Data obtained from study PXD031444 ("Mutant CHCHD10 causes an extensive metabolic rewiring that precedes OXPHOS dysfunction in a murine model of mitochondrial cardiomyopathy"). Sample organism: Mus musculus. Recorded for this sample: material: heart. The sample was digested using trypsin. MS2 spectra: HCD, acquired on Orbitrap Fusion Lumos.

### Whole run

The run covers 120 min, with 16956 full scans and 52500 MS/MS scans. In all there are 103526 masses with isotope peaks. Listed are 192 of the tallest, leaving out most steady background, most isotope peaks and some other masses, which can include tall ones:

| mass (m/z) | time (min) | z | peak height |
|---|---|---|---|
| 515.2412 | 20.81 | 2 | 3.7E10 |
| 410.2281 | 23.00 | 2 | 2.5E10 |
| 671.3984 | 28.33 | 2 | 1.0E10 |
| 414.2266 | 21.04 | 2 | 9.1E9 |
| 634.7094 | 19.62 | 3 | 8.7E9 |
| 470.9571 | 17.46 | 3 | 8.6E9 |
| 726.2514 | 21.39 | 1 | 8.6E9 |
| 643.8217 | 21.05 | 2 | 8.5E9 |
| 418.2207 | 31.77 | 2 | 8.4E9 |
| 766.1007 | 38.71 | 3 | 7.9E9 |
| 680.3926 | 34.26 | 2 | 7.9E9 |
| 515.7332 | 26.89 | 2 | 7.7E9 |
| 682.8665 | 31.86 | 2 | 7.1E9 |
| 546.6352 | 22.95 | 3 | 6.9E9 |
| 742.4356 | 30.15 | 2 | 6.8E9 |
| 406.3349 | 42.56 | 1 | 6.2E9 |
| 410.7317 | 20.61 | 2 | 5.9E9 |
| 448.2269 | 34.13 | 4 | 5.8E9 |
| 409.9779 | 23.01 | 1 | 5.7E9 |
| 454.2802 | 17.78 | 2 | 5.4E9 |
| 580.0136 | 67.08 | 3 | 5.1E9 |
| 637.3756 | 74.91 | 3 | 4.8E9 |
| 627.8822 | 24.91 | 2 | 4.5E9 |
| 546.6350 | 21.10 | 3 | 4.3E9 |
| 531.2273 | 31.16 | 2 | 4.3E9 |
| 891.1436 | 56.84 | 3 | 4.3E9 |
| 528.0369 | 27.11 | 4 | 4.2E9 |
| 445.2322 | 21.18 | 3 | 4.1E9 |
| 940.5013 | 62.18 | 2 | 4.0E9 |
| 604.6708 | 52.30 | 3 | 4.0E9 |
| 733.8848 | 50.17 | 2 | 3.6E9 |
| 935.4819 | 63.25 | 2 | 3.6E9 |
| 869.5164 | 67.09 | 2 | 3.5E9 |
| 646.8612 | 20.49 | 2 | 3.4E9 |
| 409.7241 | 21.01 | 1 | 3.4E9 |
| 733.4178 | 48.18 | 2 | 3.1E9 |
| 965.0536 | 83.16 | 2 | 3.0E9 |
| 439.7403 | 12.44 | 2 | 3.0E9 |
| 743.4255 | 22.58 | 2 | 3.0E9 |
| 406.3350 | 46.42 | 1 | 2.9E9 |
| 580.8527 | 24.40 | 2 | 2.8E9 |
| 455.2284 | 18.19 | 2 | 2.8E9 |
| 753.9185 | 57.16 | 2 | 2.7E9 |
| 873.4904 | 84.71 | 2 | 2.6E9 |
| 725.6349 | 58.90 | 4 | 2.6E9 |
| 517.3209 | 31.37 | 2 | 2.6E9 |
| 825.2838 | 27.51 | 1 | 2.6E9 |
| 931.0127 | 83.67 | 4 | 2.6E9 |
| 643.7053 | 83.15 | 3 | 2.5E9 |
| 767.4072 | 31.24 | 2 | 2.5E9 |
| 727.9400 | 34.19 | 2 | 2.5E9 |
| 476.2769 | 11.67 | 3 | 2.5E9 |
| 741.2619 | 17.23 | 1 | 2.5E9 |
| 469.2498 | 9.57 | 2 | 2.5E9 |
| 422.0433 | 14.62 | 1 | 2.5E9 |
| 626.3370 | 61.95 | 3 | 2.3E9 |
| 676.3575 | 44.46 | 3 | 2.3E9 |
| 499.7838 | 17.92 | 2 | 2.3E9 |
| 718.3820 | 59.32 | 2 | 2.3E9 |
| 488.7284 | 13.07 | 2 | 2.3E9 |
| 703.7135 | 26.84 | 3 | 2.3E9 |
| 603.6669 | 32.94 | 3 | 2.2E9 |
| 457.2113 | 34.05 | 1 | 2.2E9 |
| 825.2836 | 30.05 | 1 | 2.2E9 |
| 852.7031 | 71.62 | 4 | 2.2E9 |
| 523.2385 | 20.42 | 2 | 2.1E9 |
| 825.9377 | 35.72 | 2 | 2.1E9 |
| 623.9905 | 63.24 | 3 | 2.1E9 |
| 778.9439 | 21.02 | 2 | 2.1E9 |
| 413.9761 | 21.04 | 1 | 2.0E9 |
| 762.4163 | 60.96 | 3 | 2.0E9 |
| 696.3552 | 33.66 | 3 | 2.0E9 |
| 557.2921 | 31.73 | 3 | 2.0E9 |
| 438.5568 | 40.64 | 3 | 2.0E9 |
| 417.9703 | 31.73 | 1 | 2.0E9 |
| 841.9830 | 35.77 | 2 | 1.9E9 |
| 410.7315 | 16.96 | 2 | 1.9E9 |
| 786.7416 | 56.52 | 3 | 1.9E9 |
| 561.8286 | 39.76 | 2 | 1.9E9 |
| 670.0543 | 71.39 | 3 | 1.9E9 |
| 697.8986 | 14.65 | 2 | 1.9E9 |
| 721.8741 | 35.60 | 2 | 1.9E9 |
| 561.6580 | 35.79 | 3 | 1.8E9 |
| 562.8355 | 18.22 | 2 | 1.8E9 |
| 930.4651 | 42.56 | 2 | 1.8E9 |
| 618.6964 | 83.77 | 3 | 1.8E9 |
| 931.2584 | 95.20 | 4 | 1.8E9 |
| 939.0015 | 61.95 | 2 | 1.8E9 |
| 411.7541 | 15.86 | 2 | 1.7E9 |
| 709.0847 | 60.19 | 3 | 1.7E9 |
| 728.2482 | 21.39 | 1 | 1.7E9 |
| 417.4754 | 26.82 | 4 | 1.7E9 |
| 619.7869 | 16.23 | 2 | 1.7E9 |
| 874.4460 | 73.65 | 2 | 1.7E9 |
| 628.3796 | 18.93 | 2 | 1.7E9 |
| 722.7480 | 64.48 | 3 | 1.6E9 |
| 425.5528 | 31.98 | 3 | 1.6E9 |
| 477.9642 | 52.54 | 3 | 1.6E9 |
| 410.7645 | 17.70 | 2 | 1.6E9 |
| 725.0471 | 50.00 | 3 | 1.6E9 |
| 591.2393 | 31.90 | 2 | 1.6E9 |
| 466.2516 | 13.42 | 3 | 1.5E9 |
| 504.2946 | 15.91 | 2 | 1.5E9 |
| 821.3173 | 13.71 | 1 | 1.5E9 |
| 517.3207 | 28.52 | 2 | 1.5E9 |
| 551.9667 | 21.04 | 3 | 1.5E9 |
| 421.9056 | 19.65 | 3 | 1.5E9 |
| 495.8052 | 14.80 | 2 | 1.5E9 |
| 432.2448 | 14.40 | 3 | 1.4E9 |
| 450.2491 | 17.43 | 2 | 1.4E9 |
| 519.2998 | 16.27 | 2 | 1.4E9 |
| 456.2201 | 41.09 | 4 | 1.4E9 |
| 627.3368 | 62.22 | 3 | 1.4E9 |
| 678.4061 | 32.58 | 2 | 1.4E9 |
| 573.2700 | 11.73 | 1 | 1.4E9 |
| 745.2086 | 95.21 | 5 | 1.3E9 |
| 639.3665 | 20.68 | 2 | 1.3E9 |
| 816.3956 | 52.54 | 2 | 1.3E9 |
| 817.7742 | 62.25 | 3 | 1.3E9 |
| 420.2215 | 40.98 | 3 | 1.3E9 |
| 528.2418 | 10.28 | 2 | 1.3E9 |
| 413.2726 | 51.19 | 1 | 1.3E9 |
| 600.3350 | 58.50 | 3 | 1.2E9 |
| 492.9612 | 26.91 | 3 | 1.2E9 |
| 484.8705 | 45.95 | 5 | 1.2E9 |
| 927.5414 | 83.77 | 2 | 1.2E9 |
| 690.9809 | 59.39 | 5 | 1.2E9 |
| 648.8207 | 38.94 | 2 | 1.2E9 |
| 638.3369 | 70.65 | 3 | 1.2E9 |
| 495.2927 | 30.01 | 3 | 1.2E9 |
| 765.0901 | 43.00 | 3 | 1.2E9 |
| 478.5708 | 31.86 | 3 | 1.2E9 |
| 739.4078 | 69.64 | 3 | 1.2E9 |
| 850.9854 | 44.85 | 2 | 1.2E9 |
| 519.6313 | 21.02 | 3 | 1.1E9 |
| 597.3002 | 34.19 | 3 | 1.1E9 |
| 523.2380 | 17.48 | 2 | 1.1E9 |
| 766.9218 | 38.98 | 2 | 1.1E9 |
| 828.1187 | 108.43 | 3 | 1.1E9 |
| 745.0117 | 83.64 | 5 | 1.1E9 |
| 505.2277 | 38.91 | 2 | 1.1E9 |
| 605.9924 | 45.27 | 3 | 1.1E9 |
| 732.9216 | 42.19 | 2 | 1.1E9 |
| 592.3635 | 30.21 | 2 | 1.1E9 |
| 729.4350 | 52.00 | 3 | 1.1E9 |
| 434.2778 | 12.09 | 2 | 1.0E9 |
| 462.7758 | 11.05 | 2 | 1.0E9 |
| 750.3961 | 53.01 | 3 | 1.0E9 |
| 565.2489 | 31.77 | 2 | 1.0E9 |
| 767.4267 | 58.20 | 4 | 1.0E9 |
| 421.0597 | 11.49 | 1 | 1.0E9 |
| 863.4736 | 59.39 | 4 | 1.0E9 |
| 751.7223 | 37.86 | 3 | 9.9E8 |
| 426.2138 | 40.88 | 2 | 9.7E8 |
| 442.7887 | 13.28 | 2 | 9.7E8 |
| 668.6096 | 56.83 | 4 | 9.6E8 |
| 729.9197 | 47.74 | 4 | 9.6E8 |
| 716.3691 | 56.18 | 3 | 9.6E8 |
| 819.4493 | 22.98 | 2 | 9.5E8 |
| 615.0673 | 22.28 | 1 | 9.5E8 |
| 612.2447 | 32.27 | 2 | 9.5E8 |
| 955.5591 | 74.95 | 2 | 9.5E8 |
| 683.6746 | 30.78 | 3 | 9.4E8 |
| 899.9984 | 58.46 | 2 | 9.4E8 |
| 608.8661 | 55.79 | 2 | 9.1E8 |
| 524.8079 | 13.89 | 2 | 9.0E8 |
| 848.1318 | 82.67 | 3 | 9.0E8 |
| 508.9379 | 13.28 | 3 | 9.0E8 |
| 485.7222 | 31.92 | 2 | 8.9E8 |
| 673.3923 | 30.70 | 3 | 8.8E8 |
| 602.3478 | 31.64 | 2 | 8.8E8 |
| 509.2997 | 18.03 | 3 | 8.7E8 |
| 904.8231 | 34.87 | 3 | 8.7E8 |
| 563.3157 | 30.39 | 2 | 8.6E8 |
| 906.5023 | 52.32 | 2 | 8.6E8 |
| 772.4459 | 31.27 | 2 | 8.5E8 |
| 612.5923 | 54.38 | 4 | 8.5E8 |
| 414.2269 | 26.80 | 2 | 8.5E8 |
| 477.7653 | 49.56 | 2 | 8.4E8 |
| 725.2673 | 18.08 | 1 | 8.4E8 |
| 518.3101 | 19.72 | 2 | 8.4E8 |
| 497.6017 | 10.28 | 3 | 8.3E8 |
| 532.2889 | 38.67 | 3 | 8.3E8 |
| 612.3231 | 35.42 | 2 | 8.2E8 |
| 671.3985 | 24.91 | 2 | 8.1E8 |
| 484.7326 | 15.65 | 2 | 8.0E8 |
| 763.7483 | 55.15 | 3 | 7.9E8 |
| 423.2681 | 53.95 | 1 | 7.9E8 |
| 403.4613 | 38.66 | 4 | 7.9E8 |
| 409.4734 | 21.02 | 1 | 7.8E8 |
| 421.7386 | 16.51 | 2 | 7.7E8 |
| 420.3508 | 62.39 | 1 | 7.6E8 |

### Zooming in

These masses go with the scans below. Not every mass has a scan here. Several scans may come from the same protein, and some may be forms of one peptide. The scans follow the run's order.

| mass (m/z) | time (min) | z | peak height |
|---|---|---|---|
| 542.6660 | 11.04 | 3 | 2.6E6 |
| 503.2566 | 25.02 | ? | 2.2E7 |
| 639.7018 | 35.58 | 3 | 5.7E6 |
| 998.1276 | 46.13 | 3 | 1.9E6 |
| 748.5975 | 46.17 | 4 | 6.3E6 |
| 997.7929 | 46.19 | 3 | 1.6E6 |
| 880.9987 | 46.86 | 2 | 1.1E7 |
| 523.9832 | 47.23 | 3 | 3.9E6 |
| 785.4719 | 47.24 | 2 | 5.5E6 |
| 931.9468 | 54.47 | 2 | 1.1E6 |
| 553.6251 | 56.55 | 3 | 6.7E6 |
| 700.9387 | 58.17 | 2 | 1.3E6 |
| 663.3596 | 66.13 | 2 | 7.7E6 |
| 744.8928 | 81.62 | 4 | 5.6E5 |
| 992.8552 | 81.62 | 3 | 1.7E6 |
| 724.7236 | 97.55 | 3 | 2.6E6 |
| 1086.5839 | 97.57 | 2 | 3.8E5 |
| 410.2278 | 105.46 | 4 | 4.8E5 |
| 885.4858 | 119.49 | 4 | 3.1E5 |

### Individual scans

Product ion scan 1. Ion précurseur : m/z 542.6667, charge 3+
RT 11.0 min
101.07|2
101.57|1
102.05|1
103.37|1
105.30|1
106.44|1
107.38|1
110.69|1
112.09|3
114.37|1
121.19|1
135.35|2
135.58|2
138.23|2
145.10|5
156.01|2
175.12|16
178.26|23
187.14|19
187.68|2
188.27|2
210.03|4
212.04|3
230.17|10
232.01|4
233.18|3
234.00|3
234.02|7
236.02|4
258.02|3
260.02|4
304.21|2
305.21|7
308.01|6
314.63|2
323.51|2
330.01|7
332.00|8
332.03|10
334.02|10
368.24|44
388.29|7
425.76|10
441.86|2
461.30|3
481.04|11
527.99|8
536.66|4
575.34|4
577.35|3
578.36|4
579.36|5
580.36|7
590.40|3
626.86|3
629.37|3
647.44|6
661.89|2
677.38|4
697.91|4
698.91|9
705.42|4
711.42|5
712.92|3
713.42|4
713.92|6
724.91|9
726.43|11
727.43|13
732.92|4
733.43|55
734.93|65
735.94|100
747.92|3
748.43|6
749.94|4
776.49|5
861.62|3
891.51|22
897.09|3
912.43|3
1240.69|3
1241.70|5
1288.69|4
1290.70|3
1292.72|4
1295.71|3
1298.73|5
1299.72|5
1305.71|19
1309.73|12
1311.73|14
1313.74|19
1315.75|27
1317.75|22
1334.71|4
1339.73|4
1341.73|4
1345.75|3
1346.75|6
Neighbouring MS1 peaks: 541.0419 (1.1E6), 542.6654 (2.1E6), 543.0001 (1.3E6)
Best match: TIK[TMTpro]EDQK[TMTpro]R
Reliability: fairly confident, 95%
Other candidates: none
From: Apoptosis-inducing factor 1, mitochondrial (Aifm1, Q9Z0X1)
Explained peaks:
m/z 101.07: immonium Q
m/z 102.05: immonium E
m/z 112.09: immonium R-NH3
m/z 175.12: y1
m/z 187.14: a2
m/z 304.21: y2++
m/z 305.21: intact tag
m/z 368.24: y3++
m/z 425.76: y4++
m/z 536.66: p-H2O+++
m/z 590.40: y2-NH3
m/z 647.44: b3
m/z 697.91: y6-NH3++
m/z 776.49: b4
m/z 891.51: b5

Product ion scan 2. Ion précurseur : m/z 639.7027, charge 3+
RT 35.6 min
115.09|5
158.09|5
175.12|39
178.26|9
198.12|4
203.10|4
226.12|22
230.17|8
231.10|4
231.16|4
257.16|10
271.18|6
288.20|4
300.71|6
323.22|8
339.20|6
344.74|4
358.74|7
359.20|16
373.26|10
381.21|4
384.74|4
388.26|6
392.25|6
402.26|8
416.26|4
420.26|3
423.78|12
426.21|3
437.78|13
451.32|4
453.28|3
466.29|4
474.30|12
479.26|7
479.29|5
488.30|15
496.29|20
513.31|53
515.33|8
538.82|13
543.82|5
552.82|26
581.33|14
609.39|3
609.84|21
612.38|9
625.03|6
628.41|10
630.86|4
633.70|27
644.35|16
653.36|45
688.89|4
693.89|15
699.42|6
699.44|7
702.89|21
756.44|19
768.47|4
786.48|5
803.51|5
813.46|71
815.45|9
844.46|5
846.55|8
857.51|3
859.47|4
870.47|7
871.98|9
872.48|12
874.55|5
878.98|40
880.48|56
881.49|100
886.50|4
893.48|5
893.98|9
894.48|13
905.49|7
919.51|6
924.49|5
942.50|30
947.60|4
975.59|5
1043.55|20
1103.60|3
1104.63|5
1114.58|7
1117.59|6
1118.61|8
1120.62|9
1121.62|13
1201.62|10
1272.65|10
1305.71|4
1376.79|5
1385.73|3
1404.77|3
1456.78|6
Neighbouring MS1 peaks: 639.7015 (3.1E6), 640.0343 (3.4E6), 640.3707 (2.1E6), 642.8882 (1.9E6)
Best match: [TMTpro]-RAIASATEGGSVPQIR
Reliability: confident, 99%
Other candidates: none
From: Apoptosis-inducing factor 1, mitochondrial (Aifm1, Q9Z0X1)
Explained peaks:
m/z 158.09: y1-NH3
m/z 175.12: y1
m/z 198.12: internal-PQ-CO
m/z 203.10: internal-TE-CO
m/z 226.12: internal-PQ
m/z 231.10: internal-TE
m/z 231.16: b1++
m/z 257.16: y4++
m/z 271.18: y2-NH3
m/z 288.20: y2
m/z 323.22: b3++
m/z 339.20: internal-PQI
m/z 358.74: b4++
m/z 402.26: b5++
m/z 416.26: y3
m/z 437.78: b6++
m/z 479.29: b7-H2O++
m/z 488.30: b7++
m/z 496.29: y4-NH3
m/z 513.31: y4
m/z 515.33: b2-NH3
m/z 543.82: b8-H2O++
m/z 552.82: b8++
m/z 581.33: b9++
m/z 609.84: b10++
m/z 612.38: y5
m/z 628.41: b3-NH3
m/z 633.70: p-H2O+++
m/z 644.35: b11-H2O++
m/z 653.36: b11++
m/z 693.89: b12-H2O++
m/z 699.42: y6
m/z 699.44: b4-NH3
m/z 702.89: b12++
m/z 756.44: y7
m/z 786.48: b5-NH3
m/z 803.51: b5
m/z 813.46: y8
m/z 815.45: b14++
m/z 846.55: a6
m/z 857.51: b6-NH3
m/z 874.55: b6
m/z 924.49: y9-H2O
m/z 942.50: y9
m/z 947.60: a7
m/z 975.59: b7
m/z 1043.55: y10
m/z 1104.63: b8
m/z 1114.58: y11
m/z 1201.62: y12
m/z 1272.65: y13
m/z 1305.71: b11
m/z 1376.79: a12
m/z 1385.73: y14
m/z 1404.77: b12
m/z 1456.78: y15

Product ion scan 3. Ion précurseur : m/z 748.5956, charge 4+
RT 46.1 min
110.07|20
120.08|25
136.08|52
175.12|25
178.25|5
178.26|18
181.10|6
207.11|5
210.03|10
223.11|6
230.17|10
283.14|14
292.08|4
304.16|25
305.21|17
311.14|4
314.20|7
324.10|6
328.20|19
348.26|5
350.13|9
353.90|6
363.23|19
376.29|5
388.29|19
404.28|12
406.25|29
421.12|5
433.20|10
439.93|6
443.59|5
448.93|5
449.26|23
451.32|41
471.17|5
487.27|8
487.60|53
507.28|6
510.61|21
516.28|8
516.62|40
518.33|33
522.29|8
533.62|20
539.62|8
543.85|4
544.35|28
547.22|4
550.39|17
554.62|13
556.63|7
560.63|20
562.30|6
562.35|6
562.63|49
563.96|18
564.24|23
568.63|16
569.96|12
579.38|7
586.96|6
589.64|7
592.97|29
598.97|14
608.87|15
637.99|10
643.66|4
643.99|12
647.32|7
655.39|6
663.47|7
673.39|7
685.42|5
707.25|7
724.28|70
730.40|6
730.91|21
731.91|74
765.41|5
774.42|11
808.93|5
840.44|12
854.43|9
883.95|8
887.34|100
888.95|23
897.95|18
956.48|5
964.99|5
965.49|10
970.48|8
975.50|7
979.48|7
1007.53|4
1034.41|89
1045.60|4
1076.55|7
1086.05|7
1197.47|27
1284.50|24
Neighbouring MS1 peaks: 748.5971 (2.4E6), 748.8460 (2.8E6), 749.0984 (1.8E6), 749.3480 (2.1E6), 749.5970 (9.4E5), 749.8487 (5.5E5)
Best match: [TMTpro]-VNHK[TMTpro]EEDSC[Carbamidomethyl]SYFYC[Carbamidomethyl]MEER
Reliability: confident, 99%
Other candidates: none
From: Murinoglobulin-1 (Mug1, P28665)
Explained peaks:
m/z 110.07: immonium H
m/z 120.08: immonium F
m/z 136.08: immonium Y
m/z 175.12: y1
m/z 283.14: internal-YF-CO
m/z 292.08: internal-C[Carbamidomethyl]M
m/z 304.16: y2
m/z 305.21: intact tag
m/z 311.14: internal-YF
m/z 324.10: internal-YC[Carbamidomethyl]
m/z 328.20: b3++
m/z 363.23: b4+++
m/z 376.29: a1
m/z 404.28: b1
m/z 406.25: b5+++
m/z 421.12: internal-C[Carbamidomethyl]ME
m/z 433.20: y3
m/z 449.26: b6+++
m/z 471.17: internal-FYC[Carbamidomethyl]
m/z 487.60: b7+++
m/z 516.62: b8+++
m/z 518.33: b2
m/z 544.35: b4++
m/z 547.22: y4-NH3
m/z 562.35: internal-K[TMTpro]E
m/z 564.24: y4
m/z 569.96: b9+++
m/z 598.97: b10+++
m/z 608.87: b5++
m/z 655.39: b3
m/z 673.39: b6++
m/z 707.25: y5-NH3
m/z 724.28: y5
m/z 730.91: b7++
m/z 765.41: b8-H2O++
m/z 774.42: b8++
m/z 854.43: b9++
m/z 887.34: y6
m/z 888.95: b10-H2O++
m/z 897.95: b10++
m/z 970.48: b11-H2O++
m/z 979.48: b11++
m/z 1034.41: y7
m/z 1197.47: y8
m/z 1284.50: y9

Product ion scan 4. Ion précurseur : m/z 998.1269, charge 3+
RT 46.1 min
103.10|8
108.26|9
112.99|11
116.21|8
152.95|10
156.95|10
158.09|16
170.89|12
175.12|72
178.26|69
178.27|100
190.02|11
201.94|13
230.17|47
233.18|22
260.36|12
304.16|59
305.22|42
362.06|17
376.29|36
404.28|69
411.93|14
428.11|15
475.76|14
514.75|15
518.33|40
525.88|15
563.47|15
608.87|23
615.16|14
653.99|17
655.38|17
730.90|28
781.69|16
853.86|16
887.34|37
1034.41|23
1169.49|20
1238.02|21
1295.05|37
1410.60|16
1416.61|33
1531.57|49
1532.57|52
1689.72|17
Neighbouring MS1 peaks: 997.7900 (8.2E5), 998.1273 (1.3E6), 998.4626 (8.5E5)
Best match: [TMTpro]-VNHK[TMTpro]EEDSC[Carbamidomethyl]SYFYC[Carbamidomethyl]MEER picked at isotope +1
Reliability: confident, 99%
Other candidates: none
From: Murinoglobulin-1 (Mug1, P28665)
Explained peaks:
m/z 158.09: y1-NH3
m/z 175.12: y1
m/z 304.16: y2
m/z 305.22: intact tag
m/z 376.29: a1
m/z 404.28: b1
m/z 518.33: b2
m/z 608.87: b5++
m/z 655.38: b3
m/z 730.90: b7++
m/z 887.34: y6
m/z 1034.41: y7
m/z 1531.57: y11
m/z 1532.57: y11 isotope

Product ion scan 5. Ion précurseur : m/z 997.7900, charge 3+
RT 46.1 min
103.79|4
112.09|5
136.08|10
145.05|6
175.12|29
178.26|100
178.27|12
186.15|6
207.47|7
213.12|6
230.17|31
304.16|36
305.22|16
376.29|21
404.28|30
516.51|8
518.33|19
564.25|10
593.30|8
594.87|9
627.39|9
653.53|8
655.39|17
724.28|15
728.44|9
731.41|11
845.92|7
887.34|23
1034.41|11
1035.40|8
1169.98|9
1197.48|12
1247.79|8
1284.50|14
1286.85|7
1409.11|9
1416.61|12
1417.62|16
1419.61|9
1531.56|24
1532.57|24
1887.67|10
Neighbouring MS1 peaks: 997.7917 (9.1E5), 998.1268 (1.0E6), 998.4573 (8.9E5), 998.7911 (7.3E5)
The same neutral mass as scan 3, in a different charge state and at about the same time. Recurring here: that scan's y1, y2, y4, y5, y6, y7, y8 and y9.
Best match: [TMTpro]-VNHK[TMTpro]EEDSC[Carbamidomethyl]SYFYC[Carbamidomethyl]MEER
Reliability: confident, 99%
Other candidates: none
From: Murinoglobulin-1 (Mug1, P28665)
Explained peaks:
m/z 112.09: immonium R-NH3
m/z 136.08: immonium Y
m/z 175.12: y1
m/z 304.16: y2
m/z 305.22: intact tag
m/z 376.29: a1
m/z 404.28: b1
m/z 518.33: b2
m/z 564.25: y4
m/z 627.39: a3
m/z 655.39: b3
m/z 724.28: y5
m/z 845.92: b9-NH3++
m/z 887.34: y6
m/z 1034.41: y7
m/z 1197.48: y8
m/z 1284.50: y9
m/z 1531.56: y11
m/z 1532.57: y11 isotope
m/z 1887.67: y14-NH3

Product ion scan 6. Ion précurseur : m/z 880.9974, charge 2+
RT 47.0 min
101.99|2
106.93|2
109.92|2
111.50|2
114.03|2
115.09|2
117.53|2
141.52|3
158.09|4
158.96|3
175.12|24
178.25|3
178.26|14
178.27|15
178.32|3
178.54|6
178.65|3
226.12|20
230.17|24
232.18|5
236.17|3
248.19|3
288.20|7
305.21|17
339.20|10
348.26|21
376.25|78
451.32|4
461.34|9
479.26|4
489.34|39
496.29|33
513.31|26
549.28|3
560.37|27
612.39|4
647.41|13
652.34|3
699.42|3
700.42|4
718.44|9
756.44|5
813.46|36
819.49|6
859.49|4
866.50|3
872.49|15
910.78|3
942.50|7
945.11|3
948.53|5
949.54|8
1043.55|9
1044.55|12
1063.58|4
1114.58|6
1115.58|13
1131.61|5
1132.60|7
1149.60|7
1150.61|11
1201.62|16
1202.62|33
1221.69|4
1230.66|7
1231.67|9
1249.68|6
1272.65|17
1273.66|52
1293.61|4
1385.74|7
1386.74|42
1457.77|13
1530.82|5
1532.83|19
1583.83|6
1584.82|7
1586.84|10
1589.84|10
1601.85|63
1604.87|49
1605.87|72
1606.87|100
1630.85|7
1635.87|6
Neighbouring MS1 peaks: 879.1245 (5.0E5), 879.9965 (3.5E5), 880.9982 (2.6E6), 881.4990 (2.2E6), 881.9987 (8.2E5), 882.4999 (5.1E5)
Compared with scan 2, the neutral mass is about 156.11 Da lighter. The peaks in common include scan 2's y7, y8, y9, y10, y11, y12, y13 and y14. Shifted by that mass: that scan's b5 to 647.41 (b4 here), b6 to 718.44 (b5 here), b7 to 819.49 (b6 here), b8 to 948.53 (b7 here), b11 to 1149.60 (b10 here).
Best match: [TMTpro]-AIASATEGGSVPQIR
Reliability: confident, 99%
Other candidates: none
From: Apoptosis-inducing factor 1, mitochondrial (Aifm1, Q9Z0X1)
Explained peaks:
m/z 158.09: y1-NH3
m/z 175.12: y1
m/z 288.20: y2
m/z 305.21: intact tag
m/z 339.20: internal-PQI
m/z 348.26: a1
m/z 376.25: b1
m/z 461.34: a2
m/z 489.34: b2
m/z 496.29: y4-NH3
m/z 513.31: y4
m/z 549.28: y11-NH3++
m/z 560.37: b3
m/z 612.39: y5
m/z 647.41: b4
m/z 699.42: y6
m/z 718.44: b5
m/z 756.44: y7
m/z 813.46: y8
m/z 819.49: b6
m/z 872.49: p-NH3++
m/z 942.50: y9
m/z 948.53: b7
m/z 1043.55: y10
m/z 1114.58: y11
m/z 1149.60: b10
m/z 1201.62: y12
m/z 1230.66: b11-H2O
m/z 1231.67: b11-H2O isotope
m/z 1272.65: y13
m/z 1385.74: y14

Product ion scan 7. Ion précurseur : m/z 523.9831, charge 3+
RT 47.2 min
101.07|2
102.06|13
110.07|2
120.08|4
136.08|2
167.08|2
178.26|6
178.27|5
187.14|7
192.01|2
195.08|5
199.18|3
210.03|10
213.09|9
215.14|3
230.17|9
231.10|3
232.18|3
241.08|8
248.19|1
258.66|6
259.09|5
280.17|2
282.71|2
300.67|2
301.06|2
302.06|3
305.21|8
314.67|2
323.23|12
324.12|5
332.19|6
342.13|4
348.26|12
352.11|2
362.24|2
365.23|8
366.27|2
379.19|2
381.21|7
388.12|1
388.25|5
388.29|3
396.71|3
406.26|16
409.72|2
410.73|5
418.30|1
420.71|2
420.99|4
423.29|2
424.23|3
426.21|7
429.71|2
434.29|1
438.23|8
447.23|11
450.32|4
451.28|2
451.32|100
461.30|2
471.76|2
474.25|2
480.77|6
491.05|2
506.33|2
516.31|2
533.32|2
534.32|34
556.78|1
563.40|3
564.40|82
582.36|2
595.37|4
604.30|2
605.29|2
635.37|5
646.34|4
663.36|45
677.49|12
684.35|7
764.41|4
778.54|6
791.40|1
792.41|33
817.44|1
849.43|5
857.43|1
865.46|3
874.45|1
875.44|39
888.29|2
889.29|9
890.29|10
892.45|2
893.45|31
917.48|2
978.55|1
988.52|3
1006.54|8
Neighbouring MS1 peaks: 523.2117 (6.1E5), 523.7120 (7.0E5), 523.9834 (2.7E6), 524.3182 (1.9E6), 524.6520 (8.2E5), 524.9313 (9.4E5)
Best match: [TMTpro]-TQEETLLK[TMTpro]
Reliability: confident, 99%
Other candidates: none
From: Leucine-rich single-pass membrane protein 2 (Lsmem2, A0A571BE98)
Explained peaks:
m/z 101.07: immonium Q
m/z 102.06: immonium E
m/z 187.14: internal-TL-CO
m/z 213.09: internal-ET-H2O
m/z 215.14: internal-TL
m/z 231.10: internal-ET
m/z 241.08: internal-EE-H2O
m/z 259.09: internal-EE
m/z 282.71: y2++
m/z 305.21: intact tag
m/z 406.26: b1
m/z 434.29: y1-NH3
m/z 451.32: y1
m/z 506.33: a2
m/z 516.31: b2-H2O
m/z 534.32: b2
m/z 564.40: y2
m/z 635.37: a3
m/z 646.34: b3-NH3
m/z 663.36: b3
m/z 677.49: y3
m/z 764.41: a4
m/z 778.54: y4
m/z 792.41: b4
m/z 865.46: a5
m/z 875.44: b5-H2O
m/z 893.45: b5
m/z 978.55: a6
m/z 988.52: b6-H2O
m/z 1006.54: b6

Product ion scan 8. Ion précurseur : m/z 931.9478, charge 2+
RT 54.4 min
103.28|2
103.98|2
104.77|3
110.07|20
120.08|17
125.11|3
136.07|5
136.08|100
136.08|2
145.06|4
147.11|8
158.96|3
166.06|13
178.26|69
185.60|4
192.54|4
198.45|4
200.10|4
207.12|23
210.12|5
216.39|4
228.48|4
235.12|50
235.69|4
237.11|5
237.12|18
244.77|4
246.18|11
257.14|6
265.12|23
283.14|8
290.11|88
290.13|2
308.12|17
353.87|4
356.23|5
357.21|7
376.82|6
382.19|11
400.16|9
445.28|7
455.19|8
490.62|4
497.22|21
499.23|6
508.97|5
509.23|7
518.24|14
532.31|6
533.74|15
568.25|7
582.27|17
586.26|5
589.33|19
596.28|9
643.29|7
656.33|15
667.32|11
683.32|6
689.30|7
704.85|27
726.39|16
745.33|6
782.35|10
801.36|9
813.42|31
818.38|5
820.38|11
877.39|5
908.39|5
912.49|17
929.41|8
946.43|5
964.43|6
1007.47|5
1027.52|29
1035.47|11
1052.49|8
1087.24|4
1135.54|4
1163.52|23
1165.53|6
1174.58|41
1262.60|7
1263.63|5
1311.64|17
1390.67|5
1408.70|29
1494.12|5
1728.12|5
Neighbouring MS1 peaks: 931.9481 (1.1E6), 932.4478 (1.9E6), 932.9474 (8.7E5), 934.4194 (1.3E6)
Best match: no reliable match

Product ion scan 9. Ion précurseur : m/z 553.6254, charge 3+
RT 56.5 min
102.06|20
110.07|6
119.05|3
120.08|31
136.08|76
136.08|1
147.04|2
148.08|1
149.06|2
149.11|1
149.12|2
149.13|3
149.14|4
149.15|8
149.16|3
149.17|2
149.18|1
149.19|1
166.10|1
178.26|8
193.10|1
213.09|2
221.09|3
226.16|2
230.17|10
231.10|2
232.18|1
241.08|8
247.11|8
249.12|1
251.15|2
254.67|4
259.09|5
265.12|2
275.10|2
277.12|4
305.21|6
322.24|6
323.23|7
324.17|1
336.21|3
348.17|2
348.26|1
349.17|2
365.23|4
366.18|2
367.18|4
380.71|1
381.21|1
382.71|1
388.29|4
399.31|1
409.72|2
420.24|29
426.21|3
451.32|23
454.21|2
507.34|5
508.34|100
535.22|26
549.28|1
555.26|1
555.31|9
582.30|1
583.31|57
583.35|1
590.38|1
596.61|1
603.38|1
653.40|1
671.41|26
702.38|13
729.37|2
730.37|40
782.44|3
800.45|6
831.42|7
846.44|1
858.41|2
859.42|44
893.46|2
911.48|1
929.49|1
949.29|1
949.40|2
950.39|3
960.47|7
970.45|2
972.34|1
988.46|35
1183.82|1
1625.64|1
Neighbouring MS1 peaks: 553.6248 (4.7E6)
Best match: [TMTpro]-DYFEEYGK[TMTpro]
Reliability: confident, 99%
Other candidates: none
From: Heterogeneous nuclear ribonucleoproteins A2/B1 (Hnrnpa2b1, O88569)
Explained peaks:
m/z 102.06: immonium E
m/z 120.08: immonium F
m/z 136.08: immonium Y
m/z 193.10: internal-YG-CO
m/z 221.09: internal-YG
m/z 226.16: y1++
m/z 231.10: internal-EE-CO
m/z 241.08: internal-EE-H2O
m/z 249.12: internal-FE-CO
m/z 254.67: y2++
m/z 259.09: internal-EE
m/z 277.12: internal-FE
m/z 305.21: intact tag
m/z 336.21: y3++
m/z 420.24: b1
m/z 451.32: y1
m/z 508.34: y2
m/z 555.31: a2
m/z 583.31: b2
m/z 653.40: y3-H2O
m/z 671.41: y3
m/z 702.38: a3
m/z 730.37: b3
m/z 782.44: y4-H2O
m/z 800.45: y4
m/z 831.42: a4
m/z 859.42: b4
m/z 911.48: y5-H2O
m/z 929.49: y5
m/z 960.47: a5
m/z 970.45: b5-H2O
m/z 988.46: b5

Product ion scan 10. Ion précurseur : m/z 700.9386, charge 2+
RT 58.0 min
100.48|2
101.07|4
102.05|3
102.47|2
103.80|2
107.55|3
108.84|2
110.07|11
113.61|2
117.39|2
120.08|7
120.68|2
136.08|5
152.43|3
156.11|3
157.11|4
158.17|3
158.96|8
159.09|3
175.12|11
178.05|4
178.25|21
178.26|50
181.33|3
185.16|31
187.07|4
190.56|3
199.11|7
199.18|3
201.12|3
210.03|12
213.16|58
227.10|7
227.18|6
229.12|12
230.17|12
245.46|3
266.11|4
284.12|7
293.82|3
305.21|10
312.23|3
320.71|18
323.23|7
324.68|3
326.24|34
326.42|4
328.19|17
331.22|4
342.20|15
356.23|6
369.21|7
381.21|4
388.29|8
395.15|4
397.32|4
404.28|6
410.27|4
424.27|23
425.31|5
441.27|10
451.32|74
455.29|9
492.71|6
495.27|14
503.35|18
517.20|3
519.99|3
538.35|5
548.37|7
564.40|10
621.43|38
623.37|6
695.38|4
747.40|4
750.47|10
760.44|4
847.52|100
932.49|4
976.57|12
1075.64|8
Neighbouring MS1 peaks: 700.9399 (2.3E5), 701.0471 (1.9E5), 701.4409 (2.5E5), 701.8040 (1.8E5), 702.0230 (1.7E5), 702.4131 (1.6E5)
Best match: VLIVEPEGIK[TMTpro]
Reliability: confident, 99%
Other candidates: none
From: Murinoglobulin-1 (Mug1, P28665) (or a close relative)
Explained peaks:
m/z 102.05: immonium E
m/z 185.16: a2
m/z 187.07: internal-EG
m/z 199.11: internal-EP-CO
m/z 199.18: internal-LI-CO
m/z 201.12: internal-VE-CO
m/z 213.16: b2
m/z 227.10: internal-EP
m/z 227.18: internal-LI
m/z 229.12: internal-VE
m/z 284.12: internal-PEG
m/z 305.21: intact tag
m/z 326.24: b3
m/z 342.20: internal-IVE
m/z 397.32: a4
m/z 424.27: y5++
m/z 425.31: b4
m/z 451.32: y1
m/z 455.29: internal-LIVE
m/z 564.40: y2
m/z 621.43: y3
m/z 750.47: y4
m/z 847.52: y5
m/z 976.57: y6
m/z 1075.64: y7

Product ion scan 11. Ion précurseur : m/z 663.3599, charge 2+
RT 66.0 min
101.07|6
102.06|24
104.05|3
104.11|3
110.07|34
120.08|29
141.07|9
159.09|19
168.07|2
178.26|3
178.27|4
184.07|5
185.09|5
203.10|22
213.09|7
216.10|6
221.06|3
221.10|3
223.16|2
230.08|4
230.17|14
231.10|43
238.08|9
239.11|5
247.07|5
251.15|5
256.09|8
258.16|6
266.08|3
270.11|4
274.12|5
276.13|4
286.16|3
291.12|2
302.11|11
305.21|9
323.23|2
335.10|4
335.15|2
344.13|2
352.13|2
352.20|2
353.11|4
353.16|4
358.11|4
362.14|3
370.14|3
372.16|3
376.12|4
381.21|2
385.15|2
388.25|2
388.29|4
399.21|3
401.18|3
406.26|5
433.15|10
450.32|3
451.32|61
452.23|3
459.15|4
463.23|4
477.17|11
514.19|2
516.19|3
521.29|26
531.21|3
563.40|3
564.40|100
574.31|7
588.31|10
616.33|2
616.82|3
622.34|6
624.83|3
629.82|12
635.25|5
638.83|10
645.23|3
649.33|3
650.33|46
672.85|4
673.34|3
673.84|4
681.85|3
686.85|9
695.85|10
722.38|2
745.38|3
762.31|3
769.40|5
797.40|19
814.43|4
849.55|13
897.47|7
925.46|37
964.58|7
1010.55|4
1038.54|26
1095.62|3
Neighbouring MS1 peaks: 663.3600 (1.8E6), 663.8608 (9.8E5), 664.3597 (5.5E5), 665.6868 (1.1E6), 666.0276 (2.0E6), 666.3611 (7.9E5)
Best match: TEMDWVLK[TMTpro]
Reliability: fairly confident, 95%
Other candidates: none
From: Heterogeneous nuclear ribonucleoprotein F (Hnrnpf, Q9Z2X1)
Explained peaks:
m/z 102.06: immonium E
m/z 104.05: immonium M
m/z 159.09: immonium W
m/z 203.10: a2
m/z 213.09: b2-H2O
m/z 231.10: b2
m/z 305.21: intact tag
m/z 344.13: b3-H2O
m/z 358.11: internal-EMD-H2O
m/z 362.14: b3
m/z 376.12: internal-EMD
m/z 401.18: internal-DWV
m/z 433.15: internal-MDW
m/z 451.32: y1
m/z 459.15: b4-H2O
m/z 477.17: b4
m/z 564.40: y2
m/z 645.23: b5-H2O
m/z 762.31: b6
m/z 849.55: y4
m/z 964.58: y5
m/z 1095.62: y6

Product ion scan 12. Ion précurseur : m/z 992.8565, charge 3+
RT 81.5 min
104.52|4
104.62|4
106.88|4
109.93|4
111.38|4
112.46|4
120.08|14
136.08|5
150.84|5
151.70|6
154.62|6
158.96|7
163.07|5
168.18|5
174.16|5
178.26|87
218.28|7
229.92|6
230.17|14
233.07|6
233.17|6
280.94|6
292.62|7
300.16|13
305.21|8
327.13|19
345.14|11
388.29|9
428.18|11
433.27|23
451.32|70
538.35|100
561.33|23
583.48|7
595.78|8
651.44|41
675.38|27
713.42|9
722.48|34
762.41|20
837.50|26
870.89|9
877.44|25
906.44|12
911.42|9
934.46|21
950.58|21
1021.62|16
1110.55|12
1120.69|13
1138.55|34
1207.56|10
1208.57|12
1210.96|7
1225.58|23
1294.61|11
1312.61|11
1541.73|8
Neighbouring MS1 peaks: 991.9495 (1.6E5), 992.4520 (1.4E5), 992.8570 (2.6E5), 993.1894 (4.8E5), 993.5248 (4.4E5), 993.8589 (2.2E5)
Best match: [TMTpro]-QQNSN[Deamidated]GGFSSTQDTVVALDALSK[TMTpro]
Reliability: confident, 99%
Other candidates: none
From: Murinoglobulin-1 (Mug1, P28665) (or a close relative)
Explained peaks:
m/z 120.08: immonium F
m/z 300.16: internal-ALD
m/z 305.21: intact tag
m/z 327.13: internal-TQD-H2O
m/z 345.14: internal-TQD
m/z 433.27: b1
m/z 451.32: y1
m/z 538.35: y2
m/z 561.33: b2
m/z 651.44: y3
m/z 675.38: b3
m/z 722.48: y4
m/z 762.41: b4
m/z 837.50: y5
m/z 877.44: b5
m/z 934.46: b6
m/z 950.58: y6
m/z 1021.62: y7
m/z 1110.55: a8
m/z 1120.69: y8
m/z 1138.55: b8
m/z 1207.56: b9-H2O
m/z 1208.57: b9-H2O isotope
m/z 1225.58: b9
m/z 1294.61: b10-H2O
m/z 1312.61: b10
m/z 1541.73: b12

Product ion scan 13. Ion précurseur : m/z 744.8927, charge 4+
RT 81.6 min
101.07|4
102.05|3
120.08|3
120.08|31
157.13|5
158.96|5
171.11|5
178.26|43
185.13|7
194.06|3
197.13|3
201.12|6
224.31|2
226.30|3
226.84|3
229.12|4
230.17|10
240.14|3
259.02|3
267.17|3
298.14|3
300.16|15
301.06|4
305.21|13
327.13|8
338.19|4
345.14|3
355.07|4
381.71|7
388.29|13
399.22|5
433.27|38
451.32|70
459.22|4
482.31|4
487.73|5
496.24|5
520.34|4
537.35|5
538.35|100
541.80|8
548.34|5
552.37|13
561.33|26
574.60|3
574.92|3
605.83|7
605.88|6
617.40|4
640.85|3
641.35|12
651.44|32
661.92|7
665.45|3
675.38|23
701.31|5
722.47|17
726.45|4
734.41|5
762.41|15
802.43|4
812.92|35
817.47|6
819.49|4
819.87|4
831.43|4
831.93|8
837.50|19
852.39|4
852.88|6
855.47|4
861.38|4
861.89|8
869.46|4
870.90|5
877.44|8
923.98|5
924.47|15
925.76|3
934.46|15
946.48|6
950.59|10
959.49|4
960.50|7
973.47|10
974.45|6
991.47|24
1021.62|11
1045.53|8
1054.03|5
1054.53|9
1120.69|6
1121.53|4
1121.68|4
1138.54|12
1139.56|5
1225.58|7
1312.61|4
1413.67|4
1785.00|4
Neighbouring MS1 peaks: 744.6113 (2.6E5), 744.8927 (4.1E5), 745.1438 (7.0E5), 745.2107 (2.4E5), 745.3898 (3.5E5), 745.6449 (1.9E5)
Same neutral mass as scan 12, in a different charge state and at about the same time. The peaks in common include that scan's y1, y2, y3, y4, y5, y6, y7 and y8.
Best match: [TMTpro]-QQNSN[Deamidated]GGFSSTQDTVVALDALSK[TMTpro]
Reliability: confident, 99%
Other candidates: none
From: Murinoglobulin-1 (Mug1, P28665) (or a close relative)
Explained peaks:
m/z 101.07: immonium Q
m/z 120.08: immonium F
m/z 157.13: internal-AL-CO
m/z 171.11: internal-VA
m/z 185.13: internal-AL
m/z 201.12: internal-TV
m/z 229.12: internal-LD
m/z 300.16: internal-ALD
m/z 305.21: intact tag
m/z 327.13: internal-TQD-H2O
m/z 345.14: internal-TQD
m/z 399.22: internal-VALD
m/z 433.27: b1
m/z 451.32: y1
m/z 520.34: y2-H2O
m/z 538.35: y2
m/z 561.33: b2
m/z 651.44: y3
m/z 675.38: b3
m/z 722.47: y4
m/z 734.41: a4
m/z 762.41: b4
m/z 819.49: y5-H2O
m/z 837.50: y5
m/z 877.44: b5
m/z 934.46: b6
m/z 950.59: y6
m/z 973.47: b7-H2O
m/z 974.45: b7-NH3
m/z 991.47: b7
m/z 1021.62: y7
m/z 1120.69: y8
m/z 1138.54: b8
m/z 1225.58: b9
m/z 1312.61: b10
m/z 1413.67: b11

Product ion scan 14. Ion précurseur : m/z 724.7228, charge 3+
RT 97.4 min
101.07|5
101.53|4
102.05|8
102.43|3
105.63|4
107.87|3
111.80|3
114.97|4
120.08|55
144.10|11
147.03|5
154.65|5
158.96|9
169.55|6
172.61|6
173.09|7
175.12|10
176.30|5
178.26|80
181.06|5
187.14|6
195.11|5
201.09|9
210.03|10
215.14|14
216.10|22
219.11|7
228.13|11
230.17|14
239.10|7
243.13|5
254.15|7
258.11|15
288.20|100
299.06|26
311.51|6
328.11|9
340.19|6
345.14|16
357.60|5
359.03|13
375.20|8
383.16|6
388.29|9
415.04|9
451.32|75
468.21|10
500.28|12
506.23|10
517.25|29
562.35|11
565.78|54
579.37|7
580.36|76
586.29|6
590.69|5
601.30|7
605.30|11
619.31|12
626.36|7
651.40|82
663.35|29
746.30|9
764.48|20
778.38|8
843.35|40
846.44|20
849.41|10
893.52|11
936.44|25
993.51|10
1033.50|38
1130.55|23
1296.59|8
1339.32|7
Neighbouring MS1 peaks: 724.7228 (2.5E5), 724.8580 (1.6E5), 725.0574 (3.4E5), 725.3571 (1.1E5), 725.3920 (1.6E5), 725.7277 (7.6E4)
Best match: ITGEAFVQFASQELAEK[TMTpro]
Reliability: confident, 99%
Other candidates: none
From: Heterogeneous nuclear ribonucleoprotein F (Hnrnpf, Q9Z2X1)
Explained peaks:
m/z 101.07: immonium Q
m/z 102.05: immonium E
m/z 120.08: immonium F
m/z 187.14: a2
m/z 215.14: b2
m/z 254.15: b3-H2O
m/z 258.11: internal-GEA
m/z 345.14: internal-SQE
m/z 375.20: internal-FVQ
m/z 451.32: y1
m/z 562.35: y2-H2O
m/z 580.36: y2
m/z 601.30: b6-H2O
m/z 619.31: b6
m/z 651.40: y3
m/z 764.48: y4
m/z 846.44: b8
m/z 893.52: y5
m/z 993.51: b9

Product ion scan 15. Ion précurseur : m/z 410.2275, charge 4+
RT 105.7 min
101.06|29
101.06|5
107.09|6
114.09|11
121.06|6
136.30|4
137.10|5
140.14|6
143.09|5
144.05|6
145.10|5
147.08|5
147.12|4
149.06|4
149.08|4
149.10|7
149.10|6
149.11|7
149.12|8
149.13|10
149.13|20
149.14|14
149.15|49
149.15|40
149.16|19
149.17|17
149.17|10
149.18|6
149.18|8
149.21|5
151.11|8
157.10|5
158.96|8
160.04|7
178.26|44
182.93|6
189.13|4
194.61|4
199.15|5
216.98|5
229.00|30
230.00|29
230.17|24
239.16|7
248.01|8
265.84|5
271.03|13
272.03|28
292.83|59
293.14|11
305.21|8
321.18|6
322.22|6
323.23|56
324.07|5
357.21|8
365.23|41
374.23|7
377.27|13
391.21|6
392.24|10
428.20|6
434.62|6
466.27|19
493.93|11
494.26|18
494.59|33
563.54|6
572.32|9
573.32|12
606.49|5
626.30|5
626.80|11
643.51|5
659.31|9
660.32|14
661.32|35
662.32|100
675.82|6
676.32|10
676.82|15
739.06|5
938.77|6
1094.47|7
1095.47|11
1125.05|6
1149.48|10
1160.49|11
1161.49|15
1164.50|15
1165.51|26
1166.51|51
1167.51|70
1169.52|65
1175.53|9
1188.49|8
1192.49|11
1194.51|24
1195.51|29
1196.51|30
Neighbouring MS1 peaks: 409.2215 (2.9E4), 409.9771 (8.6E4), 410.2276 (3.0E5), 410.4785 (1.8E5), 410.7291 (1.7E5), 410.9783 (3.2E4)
Best match: not identified

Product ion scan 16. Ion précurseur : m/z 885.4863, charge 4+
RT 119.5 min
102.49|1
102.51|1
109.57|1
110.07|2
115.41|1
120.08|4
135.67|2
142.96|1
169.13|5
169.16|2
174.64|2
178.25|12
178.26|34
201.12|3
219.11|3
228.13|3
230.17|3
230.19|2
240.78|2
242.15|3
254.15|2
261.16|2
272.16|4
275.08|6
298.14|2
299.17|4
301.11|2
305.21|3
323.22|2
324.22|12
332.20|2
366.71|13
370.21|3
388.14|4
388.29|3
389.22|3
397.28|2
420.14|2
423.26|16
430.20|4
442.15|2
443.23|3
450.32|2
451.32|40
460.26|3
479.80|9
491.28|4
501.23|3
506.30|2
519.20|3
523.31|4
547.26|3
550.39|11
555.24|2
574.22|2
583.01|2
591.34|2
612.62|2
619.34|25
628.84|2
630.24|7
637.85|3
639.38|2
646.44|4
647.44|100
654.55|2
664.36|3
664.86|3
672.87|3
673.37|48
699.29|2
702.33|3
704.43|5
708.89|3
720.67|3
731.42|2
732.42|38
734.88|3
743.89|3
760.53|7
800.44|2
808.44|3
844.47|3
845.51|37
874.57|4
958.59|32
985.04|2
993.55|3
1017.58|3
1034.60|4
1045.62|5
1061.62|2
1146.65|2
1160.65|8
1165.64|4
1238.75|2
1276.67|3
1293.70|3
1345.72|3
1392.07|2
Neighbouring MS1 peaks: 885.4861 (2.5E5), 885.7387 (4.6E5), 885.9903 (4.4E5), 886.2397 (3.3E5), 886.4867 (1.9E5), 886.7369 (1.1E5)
Best match: [TMTpro]-GEQILLSDNAASLAVQAFLQMC[Carbamidomethyl]NLPVK[TMTpro]
Reliability: confident, 99%
Other candidates: none
From: Metaxin-2 (Mtx2, O88441)
Explained peaks:
m/z 120.08: immonium F
m/z 201.12: internal-LS
m/z 219.11: internal-AF
m/z 228.13: internal-VQ
m/z 242.15: internal-QI
m/z 254.15: internal-ASL-H2O
m/z 261.16: internal-FL
m/z 272.16: internal-ASL
m/z 275.08: internal-C[Carbamidomethyl]N
m/z 299.17: internal-AVQ
m/z 301.11: internal-DNA
m/z 305.21: intact tag
m/z 324.22: y3++
m/z 332.20: internal-AFL
m/z 370.21: internal-AVQA
m/z 388.14: internal-SDNA
m/z 389.22: internal-FLQ
m/z 420.14: internal-QMC[Carbamidomethyl]
m/z 430.20: internal-LSDN
m/z 451.32: y1
m/z 460.26: internal-QAFL
m/z 491.28: b2
m/z 519.20: internal-MC[Carbamidomethyl]NL
m/z 550.39: y2
m/z 591.34: a3
m/z 619.34: b3
m/z 647.44: y3
m/z 704.43: a4
m/z 732.42: b4
m/z 760.53: y4
m/z 845.51: b5
m/z 874.57: y5
m/z 958.59: b6
m/z 1017.58: y6-NH3
m/z 1034.60: y6
m/z 1045.62: b7
m/z 1160.65: b8
m/z 1165.64: y7
m/z 1276.67: y8-NH3
m/z 1293.70: y8
m/z 1345.72: b10

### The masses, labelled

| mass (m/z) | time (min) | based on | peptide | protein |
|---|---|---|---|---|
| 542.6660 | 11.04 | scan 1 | TIK[TMTpro]EDQK[TMTpro]R | Aifm1 |
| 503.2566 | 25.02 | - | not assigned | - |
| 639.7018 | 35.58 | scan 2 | [TMTpro]-RAIASATEGGSVPQIR | Aifm1 |
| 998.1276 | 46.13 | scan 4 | [TMTpro]-VNHK[TMTpro]EEDSC[Carbamidomethyl]SYFYC[Carbamidomethyl]MEER picked at isotope +1 | Mug1 |
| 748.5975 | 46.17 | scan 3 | [TMTpro]-VNHK[TMTpro]EEDSC[Carbamidomethyl]SYFYC[Carbamidomethyl]MEER | Mug1 |
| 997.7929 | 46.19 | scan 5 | [TMTpro]-VNHK[TMTpro]EEDSC[Carbamidomethyl]SYFYC[Carbamidomethyl]MEER | Mug1 |
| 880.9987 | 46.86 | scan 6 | [TMTpro]-AIASATEGGSVPQIR | Aifm1 |
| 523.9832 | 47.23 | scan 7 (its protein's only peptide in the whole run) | [TMTpro]-TQEETLLK[TMTpro] | Lsmem2 (rests on one peptide) |
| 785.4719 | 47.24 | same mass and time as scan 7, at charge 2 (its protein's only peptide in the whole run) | [TMTpro]-TQEETLLK[TMTpro] | Lsmem2 (rests on one peptide) |
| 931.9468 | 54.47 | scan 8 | not assigned | - |
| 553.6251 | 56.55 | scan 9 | [TMTpro]-DYFEEYGK[TMTpro] | Hnrnpa2b1 |
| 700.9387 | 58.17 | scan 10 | VLIVEPEGIK[TMTpro] | Mug1 (or a close relative) |
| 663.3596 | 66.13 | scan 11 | TEMDWVLK[TMTpro] | Hnrnpf |
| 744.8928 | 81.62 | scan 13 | [TMTpro]-QQNSN[Deamidated]GGFSSTQDTVVALDALSK[TMTpro] | Mug1 (or a close relative) |
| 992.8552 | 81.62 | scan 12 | [TMTpro]-QQNSN[Deamidated]GGFSSTQDTVVALDALSK[TMTpro] | Mug1 (or a close relative) |
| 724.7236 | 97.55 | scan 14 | ITGEAFVQFASQELAEK[TMTpro] | Hnrnpf |
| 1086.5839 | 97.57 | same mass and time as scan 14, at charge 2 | ITGEAFVQFASQELAEK[TMTpro] | Hnrnpf |
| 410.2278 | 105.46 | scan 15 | not assigned | - |
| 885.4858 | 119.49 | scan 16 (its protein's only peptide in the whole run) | [TMTpro]-GEQILLSDNAASLAVQAFLQMC[Carbamidomethyl]NLPVK[TMTpro] | Mtx2 (rests on one peptide) |

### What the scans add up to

- Scans 1, 2 and 6: 3 peptides of Apoptosis-inducing factor 1, mitochondrial (Aifm1, Q9Z0X1). These scans cover residues 86-93 and 111-126 of its 612 residues.
- Scans 3, 4, 5, 10, 12 and 13: 3 peptides of Murinoglobulin-1 (Mug1, P28665). These scans cover residues 413-430, 904-913 and 1243-1265 of its 1476 residues. 2 of the peptides could also come from a close relative.
- Scans 11 and 14: 2 peptides of Heterogeneous nuclear ribonucleoprotein F (Hnrnpf, Q9Z2X1). These scans cover residues 91-98 and 151-167 of its 415 residues.